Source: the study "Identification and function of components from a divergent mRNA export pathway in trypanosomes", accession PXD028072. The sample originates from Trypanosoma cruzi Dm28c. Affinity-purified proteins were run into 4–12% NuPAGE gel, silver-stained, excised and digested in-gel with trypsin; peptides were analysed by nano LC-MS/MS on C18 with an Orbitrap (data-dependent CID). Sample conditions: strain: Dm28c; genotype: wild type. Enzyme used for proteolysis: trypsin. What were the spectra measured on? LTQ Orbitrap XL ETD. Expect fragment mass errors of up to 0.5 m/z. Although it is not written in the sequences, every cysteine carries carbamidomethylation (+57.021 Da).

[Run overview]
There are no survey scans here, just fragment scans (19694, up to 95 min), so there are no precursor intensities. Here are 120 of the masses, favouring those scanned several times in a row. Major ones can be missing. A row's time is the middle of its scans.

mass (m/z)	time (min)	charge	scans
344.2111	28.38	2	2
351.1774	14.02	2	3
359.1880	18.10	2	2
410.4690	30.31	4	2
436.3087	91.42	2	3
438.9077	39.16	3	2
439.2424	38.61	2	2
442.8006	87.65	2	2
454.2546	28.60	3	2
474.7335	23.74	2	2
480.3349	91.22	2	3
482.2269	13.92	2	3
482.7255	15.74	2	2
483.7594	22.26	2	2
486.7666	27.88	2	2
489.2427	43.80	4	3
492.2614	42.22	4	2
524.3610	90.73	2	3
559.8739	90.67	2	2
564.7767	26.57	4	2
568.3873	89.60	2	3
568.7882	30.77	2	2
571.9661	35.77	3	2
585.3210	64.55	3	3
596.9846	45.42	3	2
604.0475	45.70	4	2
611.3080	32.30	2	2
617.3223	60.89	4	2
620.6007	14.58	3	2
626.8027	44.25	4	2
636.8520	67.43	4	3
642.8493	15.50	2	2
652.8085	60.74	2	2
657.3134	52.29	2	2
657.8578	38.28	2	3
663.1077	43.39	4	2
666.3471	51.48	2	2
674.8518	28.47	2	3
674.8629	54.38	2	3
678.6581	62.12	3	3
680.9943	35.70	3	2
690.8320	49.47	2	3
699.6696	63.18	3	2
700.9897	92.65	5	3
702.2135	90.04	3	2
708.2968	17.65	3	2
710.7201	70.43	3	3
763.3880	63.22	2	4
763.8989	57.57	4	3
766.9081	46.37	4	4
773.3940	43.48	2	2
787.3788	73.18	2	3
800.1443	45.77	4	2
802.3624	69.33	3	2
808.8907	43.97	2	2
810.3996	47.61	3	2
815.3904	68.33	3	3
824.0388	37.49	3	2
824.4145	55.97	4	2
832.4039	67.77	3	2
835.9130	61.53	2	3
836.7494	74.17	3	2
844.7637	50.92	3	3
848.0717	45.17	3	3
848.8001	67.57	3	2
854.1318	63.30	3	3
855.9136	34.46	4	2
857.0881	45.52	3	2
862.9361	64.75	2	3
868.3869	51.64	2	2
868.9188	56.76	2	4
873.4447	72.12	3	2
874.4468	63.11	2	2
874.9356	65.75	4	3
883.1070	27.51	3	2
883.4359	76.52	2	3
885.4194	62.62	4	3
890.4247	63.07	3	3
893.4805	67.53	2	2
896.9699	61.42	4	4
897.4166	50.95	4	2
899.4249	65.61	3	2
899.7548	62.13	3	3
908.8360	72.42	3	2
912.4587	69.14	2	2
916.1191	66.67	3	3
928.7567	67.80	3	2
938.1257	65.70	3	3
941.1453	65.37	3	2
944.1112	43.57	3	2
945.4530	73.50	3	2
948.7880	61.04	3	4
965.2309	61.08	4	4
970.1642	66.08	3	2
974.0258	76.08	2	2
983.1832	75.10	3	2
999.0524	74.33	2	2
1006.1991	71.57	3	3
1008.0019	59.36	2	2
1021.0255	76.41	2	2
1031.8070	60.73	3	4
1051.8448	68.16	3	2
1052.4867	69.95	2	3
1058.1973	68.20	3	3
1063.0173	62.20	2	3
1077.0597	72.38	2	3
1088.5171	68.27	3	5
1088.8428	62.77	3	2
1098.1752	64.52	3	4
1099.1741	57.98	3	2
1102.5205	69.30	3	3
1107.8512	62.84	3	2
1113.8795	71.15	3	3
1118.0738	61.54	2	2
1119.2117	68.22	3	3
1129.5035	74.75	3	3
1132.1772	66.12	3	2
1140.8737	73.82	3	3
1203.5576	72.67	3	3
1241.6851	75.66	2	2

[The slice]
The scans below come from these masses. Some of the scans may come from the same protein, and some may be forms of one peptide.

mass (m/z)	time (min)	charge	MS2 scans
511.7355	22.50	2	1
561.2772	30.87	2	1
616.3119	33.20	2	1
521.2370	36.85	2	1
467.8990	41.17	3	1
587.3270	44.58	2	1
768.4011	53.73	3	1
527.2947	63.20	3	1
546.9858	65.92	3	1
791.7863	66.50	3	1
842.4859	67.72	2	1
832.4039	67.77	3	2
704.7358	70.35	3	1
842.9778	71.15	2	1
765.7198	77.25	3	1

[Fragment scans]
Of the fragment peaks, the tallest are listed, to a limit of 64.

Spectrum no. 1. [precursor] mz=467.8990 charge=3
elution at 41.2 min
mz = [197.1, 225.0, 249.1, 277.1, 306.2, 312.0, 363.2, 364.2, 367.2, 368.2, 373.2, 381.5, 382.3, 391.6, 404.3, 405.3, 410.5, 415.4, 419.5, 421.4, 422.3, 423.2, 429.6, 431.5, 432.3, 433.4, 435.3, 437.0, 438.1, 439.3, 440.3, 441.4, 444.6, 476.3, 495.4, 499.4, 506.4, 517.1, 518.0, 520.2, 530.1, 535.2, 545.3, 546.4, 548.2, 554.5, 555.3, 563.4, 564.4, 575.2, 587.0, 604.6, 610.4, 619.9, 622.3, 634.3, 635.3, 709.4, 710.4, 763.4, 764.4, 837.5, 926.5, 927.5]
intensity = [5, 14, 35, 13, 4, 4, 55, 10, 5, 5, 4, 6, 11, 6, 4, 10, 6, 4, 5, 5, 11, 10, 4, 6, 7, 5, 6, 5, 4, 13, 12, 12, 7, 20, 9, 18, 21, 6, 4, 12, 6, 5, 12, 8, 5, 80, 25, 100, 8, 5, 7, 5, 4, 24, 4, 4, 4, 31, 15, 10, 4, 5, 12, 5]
What each peak is:
306.2 → y2+ +MR
363.2 → y3+ +G
476.3 → y4+ +L
499.4 → y8++
563.4 → y9++ +Q
619.9 → y10++ +L
277.1 → b2+ +YL
405.3 → b3+ +Q
520.2 → b4+ +D
763.4 → b6+ +KD
382.3 → b6++
926.5 → b7+ +Y
622.3 → y5-NH3+
554.5 → y9-H2O++
249.1 → a2+
364.2 → y3+ isotope
764.4 → b6+ isotope
927.5 → b7+ isotope
Best candidate: YLQDKDYLGMR
Estimated probability: 99%
Could also be: none

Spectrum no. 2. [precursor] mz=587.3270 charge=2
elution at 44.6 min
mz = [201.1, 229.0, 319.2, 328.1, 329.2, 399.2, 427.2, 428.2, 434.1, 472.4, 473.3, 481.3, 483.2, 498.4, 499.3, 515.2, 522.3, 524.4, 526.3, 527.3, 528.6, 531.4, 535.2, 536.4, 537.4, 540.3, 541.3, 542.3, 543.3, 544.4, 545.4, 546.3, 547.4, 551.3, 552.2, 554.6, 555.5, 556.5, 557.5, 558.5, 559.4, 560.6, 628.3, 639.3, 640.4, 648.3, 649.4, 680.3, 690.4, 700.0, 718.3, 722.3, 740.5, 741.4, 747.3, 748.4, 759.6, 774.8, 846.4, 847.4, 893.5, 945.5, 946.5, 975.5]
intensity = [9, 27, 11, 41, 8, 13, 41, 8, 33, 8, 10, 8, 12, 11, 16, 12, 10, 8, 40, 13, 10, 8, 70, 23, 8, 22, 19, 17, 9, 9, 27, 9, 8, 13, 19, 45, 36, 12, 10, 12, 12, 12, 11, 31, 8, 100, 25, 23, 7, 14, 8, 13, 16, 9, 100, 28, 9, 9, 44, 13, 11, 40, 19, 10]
What each peak is:
319.2 → y3+ +GSR
434.1 → y4+ +D
535.2 → y5+ +T
648.3 → y6+ +I
747.3 → y7+ +V
846.4 → y8+ +V
945.5 → y9+ +V
473.3 → y9++
229.0 → b2+ +VE
328.1 → b3+ +V
427.2 → b4+ +V
526.3 → b5+ +V
639.3 → b6+ +I
740.5 → b7+ +T
722.3 → b7-H2O+
201.1 → a2+
399.2 → a4+
428.2 → b4+ isotope
527.3 → b5+ isotope
640.4 → b6+ isotope
649.4 → y6+ isotope
741.4 → b7+ isotope
748.4 → y7+ isotope
847.4 → y8+ isotope
946.5 → y9+ isotope
Best candidate: VEVVVITDGSR
Estimated probability: 99%
Could also be: none

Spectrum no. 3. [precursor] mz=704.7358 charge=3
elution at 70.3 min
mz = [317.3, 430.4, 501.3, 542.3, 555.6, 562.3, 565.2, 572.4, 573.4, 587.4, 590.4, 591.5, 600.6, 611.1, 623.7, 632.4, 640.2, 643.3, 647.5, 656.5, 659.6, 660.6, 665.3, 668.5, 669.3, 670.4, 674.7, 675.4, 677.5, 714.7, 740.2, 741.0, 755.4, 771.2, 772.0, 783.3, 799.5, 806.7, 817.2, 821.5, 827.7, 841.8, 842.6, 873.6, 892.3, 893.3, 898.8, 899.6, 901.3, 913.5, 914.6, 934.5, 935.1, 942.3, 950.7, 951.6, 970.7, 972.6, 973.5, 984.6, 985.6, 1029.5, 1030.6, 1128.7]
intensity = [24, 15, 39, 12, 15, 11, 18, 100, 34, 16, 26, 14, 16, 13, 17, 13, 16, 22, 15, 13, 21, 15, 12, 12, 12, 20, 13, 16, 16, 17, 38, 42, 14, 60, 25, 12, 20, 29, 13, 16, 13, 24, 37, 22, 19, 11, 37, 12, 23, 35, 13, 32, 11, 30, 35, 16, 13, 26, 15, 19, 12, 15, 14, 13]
What each peak is:
317.3 → y3+ +AAR
430.4 → y4+ +L
501.3 → y5+ +A
572.4 → y6+ +A
799.5 → y8+ +NI
913.5 → y9+ +N
984.6 → y10+ +A
542.3 → y11++ +V
827.7 → y19++
901.3 → y20++ +F
950.7 → y21++ +V
587.4 → b6+
873.6 → b10+
972.6 → b11+ +V
1029.5 → b12+ +G
1128.7 → b13+ +V
600.6 → b14++ +A
714.7 → b16++ +NN
771.2 → b17++ +I
806.7 → b18++ +A
898.8 → b20++ +AL
934.5 → b21++ +A
668.5 → y7-NH3+
573.4 → y6+ isotope
914.6 → y9+ isotope
973.5 → b11+ isotope
985.6 → y10+ isotope
Best candidate: IVVFGAGSAAVGVANNIAALAAR
Estimated probability: 99%
Could also be: none

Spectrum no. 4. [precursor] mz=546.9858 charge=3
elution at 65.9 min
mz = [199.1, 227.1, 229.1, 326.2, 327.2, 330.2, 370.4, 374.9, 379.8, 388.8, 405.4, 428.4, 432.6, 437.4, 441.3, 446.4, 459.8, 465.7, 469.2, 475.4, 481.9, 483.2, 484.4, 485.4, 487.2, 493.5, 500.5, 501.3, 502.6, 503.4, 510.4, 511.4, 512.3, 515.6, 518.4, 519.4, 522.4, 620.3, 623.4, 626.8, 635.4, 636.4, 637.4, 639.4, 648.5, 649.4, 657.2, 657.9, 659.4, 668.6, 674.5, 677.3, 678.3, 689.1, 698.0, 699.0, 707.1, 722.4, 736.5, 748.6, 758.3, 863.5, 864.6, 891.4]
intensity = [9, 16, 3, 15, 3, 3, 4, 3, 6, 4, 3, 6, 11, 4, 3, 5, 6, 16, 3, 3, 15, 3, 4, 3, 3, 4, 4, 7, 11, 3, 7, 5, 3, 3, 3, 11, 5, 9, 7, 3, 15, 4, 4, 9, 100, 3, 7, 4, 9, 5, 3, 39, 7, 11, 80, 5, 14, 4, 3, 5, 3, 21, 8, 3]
What each peak is:
519.4 → y4+
620.3 → y5+ +T
677.3 → y6+ +G
388.8 → y7++ +V
891.4 → y8+ +D
446.4 → y8++
502.6 → y9++ +L
707.1 → y13++
227.1 → b2+ +LI
326.2 → b3+ +V
522.4 → b5+ +PV
635.4 → b6+ +I
748.6 → b7+ +L
863.5 → b8+ +D
432.6 → b8++
481.9 → b9++ +V
648.5 → y12-H2O++
698.0 → y13-H2O++
199.1 → a2+
659.4 → b13-H2O++ or y6-H2O+
636.4 → b6+ isotope
678.3 → y6+ isotope
864.6 → b8+ isotope
Best candidate: LIVPVILDVGTNTER
Estimated probability: 99%
Could also be: none

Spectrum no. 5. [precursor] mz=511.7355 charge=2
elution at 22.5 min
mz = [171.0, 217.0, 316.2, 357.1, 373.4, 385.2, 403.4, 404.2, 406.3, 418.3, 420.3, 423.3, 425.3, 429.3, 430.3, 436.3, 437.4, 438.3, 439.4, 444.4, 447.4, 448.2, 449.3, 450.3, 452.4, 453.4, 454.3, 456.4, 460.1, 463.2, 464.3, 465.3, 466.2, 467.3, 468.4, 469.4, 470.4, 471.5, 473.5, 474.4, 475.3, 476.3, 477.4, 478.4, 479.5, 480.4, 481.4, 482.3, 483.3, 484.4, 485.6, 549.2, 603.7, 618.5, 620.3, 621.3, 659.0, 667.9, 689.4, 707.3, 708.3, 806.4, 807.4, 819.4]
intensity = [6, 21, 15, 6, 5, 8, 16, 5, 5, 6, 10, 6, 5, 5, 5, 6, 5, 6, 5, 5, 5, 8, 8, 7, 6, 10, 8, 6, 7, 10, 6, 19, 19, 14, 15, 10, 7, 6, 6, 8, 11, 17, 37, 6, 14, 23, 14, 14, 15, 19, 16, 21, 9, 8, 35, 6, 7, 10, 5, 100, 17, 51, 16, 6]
What each peak is:
420.3 → y4+
549.2 → y5+ +E
620.3 → y6+ +A
707.3 → y7+ +S
806.4 → y8+ +V
217.0 → b2+ +TD
316.2 → b3+ +V
385.2 → b4-H2O+
621.3 → y6+ isotope
708.3 → y7+ isotope
807.4 → y8+ isotope
Best candidate: TDVSAEDSAK
Estimated probability: 99%
Could also be: none

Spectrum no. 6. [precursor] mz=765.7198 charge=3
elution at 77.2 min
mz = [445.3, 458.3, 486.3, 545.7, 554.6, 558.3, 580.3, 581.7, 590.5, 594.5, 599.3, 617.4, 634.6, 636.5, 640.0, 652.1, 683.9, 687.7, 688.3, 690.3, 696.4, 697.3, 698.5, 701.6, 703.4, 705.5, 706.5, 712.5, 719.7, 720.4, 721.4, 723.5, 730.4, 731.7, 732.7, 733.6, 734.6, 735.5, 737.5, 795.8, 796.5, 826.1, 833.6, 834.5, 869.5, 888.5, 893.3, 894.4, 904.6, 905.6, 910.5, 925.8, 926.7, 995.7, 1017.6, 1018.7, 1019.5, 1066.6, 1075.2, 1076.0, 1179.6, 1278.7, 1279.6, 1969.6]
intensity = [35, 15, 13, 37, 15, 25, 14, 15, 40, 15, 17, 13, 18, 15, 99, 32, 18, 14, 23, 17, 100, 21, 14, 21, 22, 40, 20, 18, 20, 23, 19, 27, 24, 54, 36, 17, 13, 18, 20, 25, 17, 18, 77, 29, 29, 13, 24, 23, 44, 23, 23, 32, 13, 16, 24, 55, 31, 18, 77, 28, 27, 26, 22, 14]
What each peak is:
445.3 → y4+
558.3 → y5+ +L
705.5 → y6+ +F
833.6 → y8+ +AG
904.6 → y9+ +A
1017.6 → y10+ +I
594.5 → y12++ +AV
652.1 → b5+
893.3 → b7+ +IQ
1179.6 → b11+
590.5 → b11++
1278.7 → b12+ +V
640.0 → b12++
696.4 → b13++ +I
731.7 → b14++ +A
795.8 → b16++ +AG
869.5 → b17++ +F
925.8 → b18++ +L
1018.7 → b20++ +NA
1075.2 → b21++ +I
688.3 → y6-NH3+
706.5 → y6+ isotope
834.5 → y8+ isotope
905.6 → y9+ isotope
1279.6 → b12+ isotope
Best candidate: CFNDDIQGTGAVIAAGFLNAIK
Estimated probability: 90%
Could also be: none

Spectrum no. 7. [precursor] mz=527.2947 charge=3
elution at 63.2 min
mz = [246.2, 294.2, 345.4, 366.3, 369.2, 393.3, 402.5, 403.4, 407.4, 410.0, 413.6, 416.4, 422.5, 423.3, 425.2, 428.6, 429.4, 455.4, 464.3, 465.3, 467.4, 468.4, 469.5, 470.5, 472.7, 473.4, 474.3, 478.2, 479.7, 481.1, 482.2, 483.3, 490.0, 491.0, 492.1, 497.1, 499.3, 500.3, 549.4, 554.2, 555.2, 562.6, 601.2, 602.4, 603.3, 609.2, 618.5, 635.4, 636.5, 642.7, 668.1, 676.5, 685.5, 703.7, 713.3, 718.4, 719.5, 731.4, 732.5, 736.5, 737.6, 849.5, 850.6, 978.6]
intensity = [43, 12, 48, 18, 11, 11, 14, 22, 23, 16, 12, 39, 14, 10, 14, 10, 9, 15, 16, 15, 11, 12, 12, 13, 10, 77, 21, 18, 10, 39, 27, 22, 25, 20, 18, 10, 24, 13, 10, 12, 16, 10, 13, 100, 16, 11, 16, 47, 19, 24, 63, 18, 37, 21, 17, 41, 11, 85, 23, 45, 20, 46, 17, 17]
What each peak is:
246.2 → y2+ +AR
345.4 → y3+ +V
473.4 → y4+ +Q
602.4 → y5+ +E
731.4 → y6+ +E
366.3 → y6++
685.5 → y12++
407.4 → b4+
635.4 → b6+ +VE
736.5 → b7+ +T
849.5 → b8+ +L
978.6 → b9+ +E
490.0 → b9++
618.5 → b11++ +EQ
668.1 → b12++ +V
703.7 → b13++ +A
416.4 → b8-H2O++
481.1 → b9-H2O++
474.3 → y4+ isotope
603.3 → y5+ isotope
636.5 → b6+ isotope
732.5 → y6+ isotope
737.6 → b7+ isotope
850.6 → b8+ isotope
Best candidate: LPPVVETLEEQVAR
Estimated probability: 99%
Could also be: none

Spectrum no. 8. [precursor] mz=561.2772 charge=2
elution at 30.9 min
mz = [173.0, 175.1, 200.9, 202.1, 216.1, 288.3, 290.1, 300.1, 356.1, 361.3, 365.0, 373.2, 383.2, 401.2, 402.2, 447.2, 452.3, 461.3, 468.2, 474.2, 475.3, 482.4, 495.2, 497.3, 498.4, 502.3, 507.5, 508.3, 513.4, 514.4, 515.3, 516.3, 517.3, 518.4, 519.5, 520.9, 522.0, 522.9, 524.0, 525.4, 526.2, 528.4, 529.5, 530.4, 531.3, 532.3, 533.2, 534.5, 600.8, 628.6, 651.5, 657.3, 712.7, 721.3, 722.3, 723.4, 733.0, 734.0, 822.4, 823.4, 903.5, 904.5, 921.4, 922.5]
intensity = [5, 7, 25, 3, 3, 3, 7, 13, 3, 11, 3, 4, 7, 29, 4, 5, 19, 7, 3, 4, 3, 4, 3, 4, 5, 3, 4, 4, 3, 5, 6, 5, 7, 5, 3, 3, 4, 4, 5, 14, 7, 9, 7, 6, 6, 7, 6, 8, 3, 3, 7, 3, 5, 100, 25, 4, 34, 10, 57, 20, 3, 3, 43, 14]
What each peak is:
495.2 → y4+
721.3 → y6+ +PE
361.3 → y6++
822.4 → y7+ +T
921.4 → y8+ +V
200.9 → b2+ +AE
300.1 → b3+ +V
401.2 → b4+ +T
498.4 → b5+ +P
903.5 → y8-H2O+
904.5 → y8-NH3+
452.3 → y8-H2O++
383.2 → b4-H2O+
173.0 → a2+
373.2 → a4+
402.2 → b4+ isotope
722.3 → y6+ isotope
823.4 → y7+ isotope
922.5 → y8+ isotope
Best candidate: AEVTPENAYK
Estimated probability: 99%
Could also be: none

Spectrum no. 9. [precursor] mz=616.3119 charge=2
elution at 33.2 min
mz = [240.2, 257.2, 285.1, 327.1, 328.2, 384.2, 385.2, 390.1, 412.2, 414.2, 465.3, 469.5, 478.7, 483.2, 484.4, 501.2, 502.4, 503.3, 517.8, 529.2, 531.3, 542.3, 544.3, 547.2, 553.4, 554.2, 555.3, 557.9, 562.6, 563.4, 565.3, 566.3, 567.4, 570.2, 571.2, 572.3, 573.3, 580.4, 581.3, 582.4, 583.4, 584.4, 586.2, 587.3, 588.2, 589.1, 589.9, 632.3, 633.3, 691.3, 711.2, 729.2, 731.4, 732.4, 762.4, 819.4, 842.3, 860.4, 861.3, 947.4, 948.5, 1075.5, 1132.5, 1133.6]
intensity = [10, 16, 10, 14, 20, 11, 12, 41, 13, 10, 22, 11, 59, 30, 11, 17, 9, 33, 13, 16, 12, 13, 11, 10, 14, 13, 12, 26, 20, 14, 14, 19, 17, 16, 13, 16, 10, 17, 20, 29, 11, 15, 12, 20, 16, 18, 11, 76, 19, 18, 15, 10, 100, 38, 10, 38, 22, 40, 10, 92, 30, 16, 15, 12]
What each peak is:
390.1 → y3+ +NEK
503.3 → y4+ +I
632.3 → y5+ +E
731.4 → y6+ +V
860.4 → y7+ +E
947.4 → y8+ +S
1075.5 → y10+ +GA
1132.5 → y11+ +G
285.1 → b4+
501.2 → b6+ +SE
729.2 → b8+ +VE
842.3 → b9+ +I
483.2 → b6-H2O+
711.2 → b8-H2O+
257.2 → a4+
572.3 → a7+
484.4 → b6-H2O+ isotope
633.3 → y5+ isotope
732.4 → y6+ isotope
861.3 → y7+ isotope
948.5 → y8+ isotope
1133.6 → y11+ isotope
Best candidate: VGGASEVEINEK
Estimated probability: 99%
Could also be: none

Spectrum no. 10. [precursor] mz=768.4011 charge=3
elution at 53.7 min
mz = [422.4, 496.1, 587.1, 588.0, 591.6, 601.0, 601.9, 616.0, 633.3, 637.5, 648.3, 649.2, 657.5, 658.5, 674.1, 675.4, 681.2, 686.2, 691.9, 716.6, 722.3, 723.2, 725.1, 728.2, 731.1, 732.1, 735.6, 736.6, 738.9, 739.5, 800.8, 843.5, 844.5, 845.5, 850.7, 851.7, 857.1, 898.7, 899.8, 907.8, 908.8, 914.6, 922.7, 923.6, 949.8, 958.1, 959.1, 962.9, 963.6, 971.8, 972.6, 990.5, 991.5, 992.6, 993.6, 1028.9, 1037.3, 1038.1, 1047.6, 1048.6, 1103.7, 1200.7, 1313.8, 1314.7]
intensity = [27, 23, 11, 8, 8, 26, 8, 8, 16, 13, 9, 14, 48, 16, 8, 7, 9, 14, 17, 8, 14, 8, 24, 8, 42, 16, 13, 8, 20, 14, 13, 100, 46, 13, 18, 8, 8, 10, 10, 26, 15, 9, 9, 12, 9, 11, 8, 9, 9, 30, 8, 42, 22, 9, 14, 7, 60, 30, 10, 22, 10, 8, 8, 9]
What each peak is:
633.3 → y6+
843.5 → y8+ +PL
422.4 → y8++
1103.7 → y10+ +IF
735.6 → y13++ +RPI
850.7 → y15++ +TE
907.8 → y16++ +N
971.8 → y17++ +Q
1037.3 → y18++ +M
691.9 → y18+++
1200.7 → b10+
601.0 → b10++
731.1 → b12++ +IF
496.1 → b8++ or y9++
657.5 → y12++ or b11++
990.5 → y9+ or b8+
844.5 → y8+ isotope
Best candidate: MVMQNTERPIIFPLSNPTSK
Estimated probability: 99%
Could also be: none

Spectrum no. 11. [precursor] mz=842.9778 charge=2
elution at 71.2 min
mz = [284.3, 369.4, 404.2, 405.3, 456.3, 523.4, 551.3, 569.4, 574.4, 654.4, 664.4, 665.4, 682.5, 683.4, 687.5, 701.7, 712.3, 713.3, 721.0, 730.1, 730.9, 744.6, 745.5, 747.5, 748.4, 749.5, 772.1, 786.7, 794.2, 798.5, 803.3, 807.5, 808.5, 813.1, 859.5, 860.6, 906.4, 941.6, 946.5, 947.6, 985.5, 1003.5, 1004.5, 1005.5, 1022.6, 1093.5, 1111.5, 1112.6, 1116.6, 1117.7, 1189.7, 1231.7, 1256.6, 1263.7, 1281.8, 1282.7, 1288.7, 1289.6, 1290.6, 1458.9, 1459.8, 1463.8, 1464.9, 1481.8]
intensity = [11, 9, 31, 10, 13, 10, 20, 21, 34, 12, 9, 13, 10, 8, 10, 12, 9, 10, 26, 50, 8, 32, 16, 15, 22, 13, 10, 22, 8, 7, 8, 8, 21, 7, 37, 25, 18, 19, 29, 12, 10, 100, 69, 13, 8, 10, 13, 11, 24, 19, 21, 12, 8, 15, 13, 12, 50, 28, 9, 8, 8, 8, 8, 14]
What each peak is:
404.2 → y4+
574.4 → y6+ +GI
687.5 → y7+ +I
744.6 → y8+ +G
859.5 → y9+ +N[Deamidated]
946.5 → y10+ +S
1003.5 → y11+ +G
1116.6 → y12+ +L
1231.7 → y13+ +D
1288.7 → y14+ +G
1458.9 → y16+ +GL
730.1 → y16++
786.7 → y17++ +L
284.3 → b3+ +ILG
569.4 → b6+ +LGD
682.5 → b7+ +L
941.6 → b10+ +GSN[Deamidated]
1111.5 → b12+ +GI
1281.8 → b14+ +GI
1481.8 → b16+ +SI
985.5 → y11-H2O+
721.0 → y16-H2O++
551.3 → b6-H2O+
664.4 → b7-H2O+
665.4 → b7-NH3+
808.5 → b9-H2O+
1093.5 → b12-H2O+
1263.7 → b14-H2O+
1463.8 → b16-H2O+
369.4 → a4+
654.4 → a7+
798.5 → a9+
405.3 → y4+ isotope
745.5 → y8+ isotope
860.6 → y9+ isotope
947.6 → y10+ isotope
1004.5 → y11+ isotope
1112.6 → b12+ isotope
1117.7 → y12+ isotope
1282.7 → b14+ isotope
1289.6 → y14+ isotope
1459.8 → y16+ isotope
Best candidate: ILGLGDLGSN[Deamidated]GIGISIGK
Estimated probability: 98%
Could also be: none

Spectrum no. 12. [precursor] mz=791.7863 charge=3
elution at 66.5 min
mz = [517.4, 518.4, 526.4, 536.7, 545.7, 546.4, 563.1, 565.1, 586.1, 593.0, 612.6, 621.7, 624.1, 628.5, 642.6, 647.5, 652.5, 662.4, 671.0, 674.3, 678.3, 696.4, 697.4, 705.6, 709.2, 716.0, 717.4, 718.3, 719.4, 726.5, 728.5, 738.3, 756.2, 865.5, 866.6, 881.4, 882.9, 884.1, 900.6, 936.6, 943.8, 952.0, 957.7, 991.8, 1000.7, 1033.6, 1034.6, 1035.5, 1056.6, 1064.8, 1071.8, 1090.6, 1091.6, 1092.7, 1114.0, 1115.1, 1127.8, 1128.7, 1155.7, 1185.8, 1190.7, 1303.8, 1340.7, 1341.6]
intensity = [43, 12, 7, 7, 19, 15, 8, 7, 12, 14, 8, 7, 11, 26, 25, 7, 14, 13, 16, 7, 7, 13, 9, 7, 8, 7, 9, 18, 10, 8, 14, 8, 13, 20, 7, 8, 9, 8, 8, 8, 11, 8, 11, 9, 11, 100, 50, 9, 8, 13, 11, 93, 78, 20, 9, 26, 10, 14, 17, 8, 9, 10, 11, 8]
What each peak is:
718.3 → y6+
865.5 → y7+ +F
936.6 → y8+ +A
1033.6 → y9+ +P
517.4 → y9++
1090.6 → y10+ +G
624.1 → y12++ +GV
1303.8 → y13+ +G
652.5 → y13++
709.2 → y14++ +L
674.3 → b6+
900.6 → b8+ +LL
957.7 → b9+ +G
1127.8 → b11+ +LG
593.0 → b12++ +G
642.6 → b13++ +V
1340.7 → b14+ +G
671.0 → b14++
943.8 → b19++
1064.8 → b21++ +EI
1114.0 → y22++ or b22++
866.6 → y7+ isotope
1034.6 → y9+ isotope
1091.6 → y10+ isotope
1341.6 → b14+ isotope
Best candidate: FVKPTTLLGLGGVGPAFTEEIVK
Estimated probability: 99%
Could also be: none

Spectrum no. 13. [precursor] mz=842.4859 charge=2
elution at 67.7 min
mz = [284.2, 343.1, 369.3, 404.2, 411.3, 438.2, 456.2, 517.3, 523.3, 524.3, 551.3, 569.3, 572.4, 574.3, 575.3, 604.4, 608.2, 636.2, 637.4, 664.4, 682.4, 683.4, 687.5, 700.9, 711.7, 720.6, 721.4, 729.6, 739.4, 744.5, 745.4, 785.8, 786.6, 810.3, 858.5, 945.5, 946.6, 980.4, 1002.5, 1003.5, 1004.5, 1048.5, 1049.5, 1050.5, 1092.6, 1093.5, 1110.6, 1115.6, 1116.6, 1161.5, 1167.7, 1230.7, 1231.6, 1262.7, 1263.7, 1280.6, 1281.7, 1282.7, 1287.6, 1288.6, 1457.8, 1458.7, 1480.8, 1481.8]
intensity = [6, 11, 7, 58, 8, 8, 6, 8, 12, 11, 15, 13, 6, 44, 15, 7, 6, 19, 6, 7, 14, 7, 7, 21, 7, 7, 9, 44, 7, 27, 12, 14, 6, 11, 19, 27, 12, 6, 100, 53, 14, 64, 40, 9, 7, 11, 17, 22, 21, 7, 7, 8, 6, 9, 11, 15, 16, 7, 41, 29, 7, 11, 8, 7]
Relative to scan 11, this peptide measures about 0.98 Da lighter. Shared peaks include that scan's b3+, b6+, b7+, y4+, y6+, y7+ and y8+.
What each peak is:
404.2 → y4+
517.3 → y5+ +I
574.3 → y6+ +G
687.5 → y7+ +I
744.5 → y8+ +G
858.5 → y9+ +N
945.5 → y10+ +S
1002.5 → y11+ +G
1115.6 → y12+ +L
1230.7 → y13+ +D
1287.6 → y14+ +G
700.9 → y15++ +L
1457.8 → y16+ +G
729.6 → y16++
785.8 → y17++ +L
284.2 → b3+ +ILG
569.3 → b6+ +LGD
682.4 → b7+ +L
739.4 → b8+ +G
1110.6 → b12+
1167.7 → b13+ +G
1280.6 → b14+ +I
1480.8 → b16+ +SI
720.6 → y16-H2O++
551.3 → b6-H2O+
664.4 → b7-H2O+
721.4 → b8-H2O+
980.4 → b11-NH3+
1092.6 → b12-H2O+
1093.5 → b12-NH3+
1262.7 → b14-H2O+
1263.7 → b14-NH3+
369.3 → a4+
575.3 → y6+ isotope
683.4 → b7+ isotope
745.4 → y8+ isotope
946.6 → y10+ isotope
1003.5 → y11+ isotope
1231.6 → y13+ isotope
1281.7 → b14+ isotope
1288.6 → y14+ isotope
1481.8 → b16+ isotope
Best candidate: ILGLGDLGSNGIGISIGK
Estimated probability: 99%
Could also be: none

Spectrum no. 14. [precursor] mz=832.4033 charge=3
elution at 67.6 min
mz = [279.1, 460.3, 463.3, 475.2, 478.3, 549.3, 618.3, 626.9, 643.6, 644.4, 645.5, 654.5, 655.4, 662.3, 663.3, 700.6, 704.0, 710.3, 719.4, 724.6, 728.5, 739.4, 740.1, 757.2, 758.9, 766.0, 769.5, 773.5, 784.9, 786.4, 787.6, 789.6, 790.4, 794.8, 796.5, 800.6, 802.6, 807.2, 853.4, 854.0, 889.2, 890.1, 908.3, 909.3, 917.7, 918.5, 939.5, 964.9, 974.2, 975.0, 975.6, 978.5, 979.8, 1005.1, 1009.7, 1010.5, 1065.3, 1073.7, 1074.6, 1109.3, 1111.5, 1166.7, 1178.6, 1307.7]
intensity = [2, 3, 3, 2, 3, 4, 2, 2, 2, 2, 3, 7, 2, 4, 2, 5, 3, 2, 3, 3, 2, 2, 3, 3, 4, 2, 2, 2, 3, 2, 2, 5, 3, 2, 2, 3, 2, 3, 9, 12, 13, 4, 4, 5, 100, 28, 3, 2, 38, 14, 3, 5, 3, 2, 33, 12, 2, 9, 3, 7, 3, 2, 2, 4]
What each peak is:
475.2 → y3+ +YHR
978.5 → y7+
1178.6 → y9+ +TV
789.6 → y13++
853.4 → y15++ +GA
889.2 → y16++ +A
917.7 → y17++ +G
974.2 → y18++ +I
1009.7 → y19++ +A
1073.7 → y20++ +Q
1109.3 → y21++ +A
279.1 → b2+ +YD
478.3 → b4+ +AQ
549.3 → b5+ +A
662.3 → b6+ +I
719.4 → b7+ +G
644.4 → b6-H2O+
663.3 → b6+ isotope
Best candidate: YDAQAIGAGAEAAQTVFNEIYHR
Estimated probability: 99%
Could also be: none

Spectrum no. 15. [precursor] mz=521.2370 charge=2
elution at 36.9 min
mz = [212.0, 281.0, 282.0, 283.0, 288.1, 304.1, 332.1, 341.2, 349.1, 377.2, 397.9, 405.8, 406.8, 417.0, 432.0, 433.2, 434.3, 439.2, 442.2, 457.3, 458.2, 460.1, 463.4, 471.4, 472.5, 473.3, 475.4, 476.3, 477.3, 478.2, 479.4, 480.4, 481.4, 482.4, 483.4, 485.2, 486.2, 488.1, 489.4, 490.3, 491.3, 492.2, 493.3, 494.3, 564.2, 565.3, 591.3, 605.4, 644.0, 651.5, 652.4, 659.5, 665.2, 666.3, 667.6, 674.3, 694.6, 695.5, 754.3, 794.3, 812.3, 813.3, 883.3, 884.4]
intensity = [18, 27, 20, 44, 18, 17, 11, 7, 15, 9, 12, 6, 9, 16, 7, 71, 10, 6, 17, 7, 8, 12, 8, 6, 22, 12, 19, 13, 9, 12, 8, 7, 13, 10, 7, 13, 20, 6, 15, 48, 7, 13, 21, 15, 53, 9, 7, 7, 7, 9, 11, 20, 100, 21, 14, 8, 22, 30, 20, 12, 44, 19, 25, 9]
What each peak is:
304.1 → y2+ +ER
433.2 → y3+ +E
564.2 → y4+ +M
283.0 → y4++
665.2 → y5+ +T
812.3 → y6+ +F
406.8 → y6++
883.3 → y7+ +A
442.2 → y7++
377.2 → b4+
478.2 → b5+ +T
212.0 → b3-H2O+
460.1 → b5-H2O+
591.3 → b6-H2O+
434.3 → y3+ isotope
565.3 → y4+ isotope
666.3 → y5+ isotope
813.3 → y6+ isotope
884.4 → y7+ isotope
Best candidate: GTAFTMEER
Estimated probability: 99%
Could also be: none

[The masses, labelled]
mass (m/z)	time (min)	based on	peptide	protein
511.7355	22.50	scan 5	TDVSAEDSAK	Malic enzyme (V5DSI1)
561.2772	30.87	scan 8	AEVTPENAYK	Malic enzyme (V5DSI1)
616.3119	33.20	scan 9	VGGASEVEINEK	Chaperonin HSP60, mitochondrial (A0A2V2WVI2)
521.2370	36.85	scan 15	GTAFTMEER	Malic enzyme (V5DSI1)
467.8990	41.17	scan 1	YLQDKDYLGMR	Malic enzyme (V5DSI1)
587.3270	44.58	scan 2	VEVVVITDGSR	Malic enzyme (V5DSI1)
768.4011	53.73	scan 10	MVMQNTERPIIFPLSNPTSK	Malic enzyme (V5DSI1)
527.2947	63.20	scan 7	LPPVVETLEEQVAR	Malic enzyme (V5DSI1)
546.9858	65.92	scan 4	LIVPVILDVGTNTER	Malic enzyme (V5DSI1)
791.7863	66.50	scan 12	FVKPTTLLGLGGVGPAFTEEIVK	Malic enzyme (V5DSI1)
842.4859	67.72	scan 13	ILGLGDLGSNGIGISIGK	Malic enzyme (V5DSI1)
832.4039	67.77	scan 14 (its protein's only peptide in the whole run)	YDAQAIGAGAEAAQTVFNEIYHR	Proteasome subunit alpha type (V5B1X4) (rests on one peptide)
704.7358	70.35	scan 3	IVVFGAGSAAVGVANNIAALAAR	Malic enzyme (V5DSI1)
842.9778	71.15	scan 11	ILGLGDLGSN[Deamidated]GIGISIGK	Malic enzyme (V5DSI1)
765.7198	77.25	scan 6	CFNDDIQGTGAVIAAGFLNAIK	Malic enzyme (V5DSI1)

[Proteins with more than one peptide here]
- Scans 1, 2, 3, 4, 5, 6, 7, 8, 10, 11, 12, 13 and 15: 12 peptides of Malic enzyme (TCDM_00813, V5DSI1). These scans cover residues 25-33, 42-55, 143-171, 185-210, 262-283, 294-316, 356-365 and 375-427 of its 565 residues.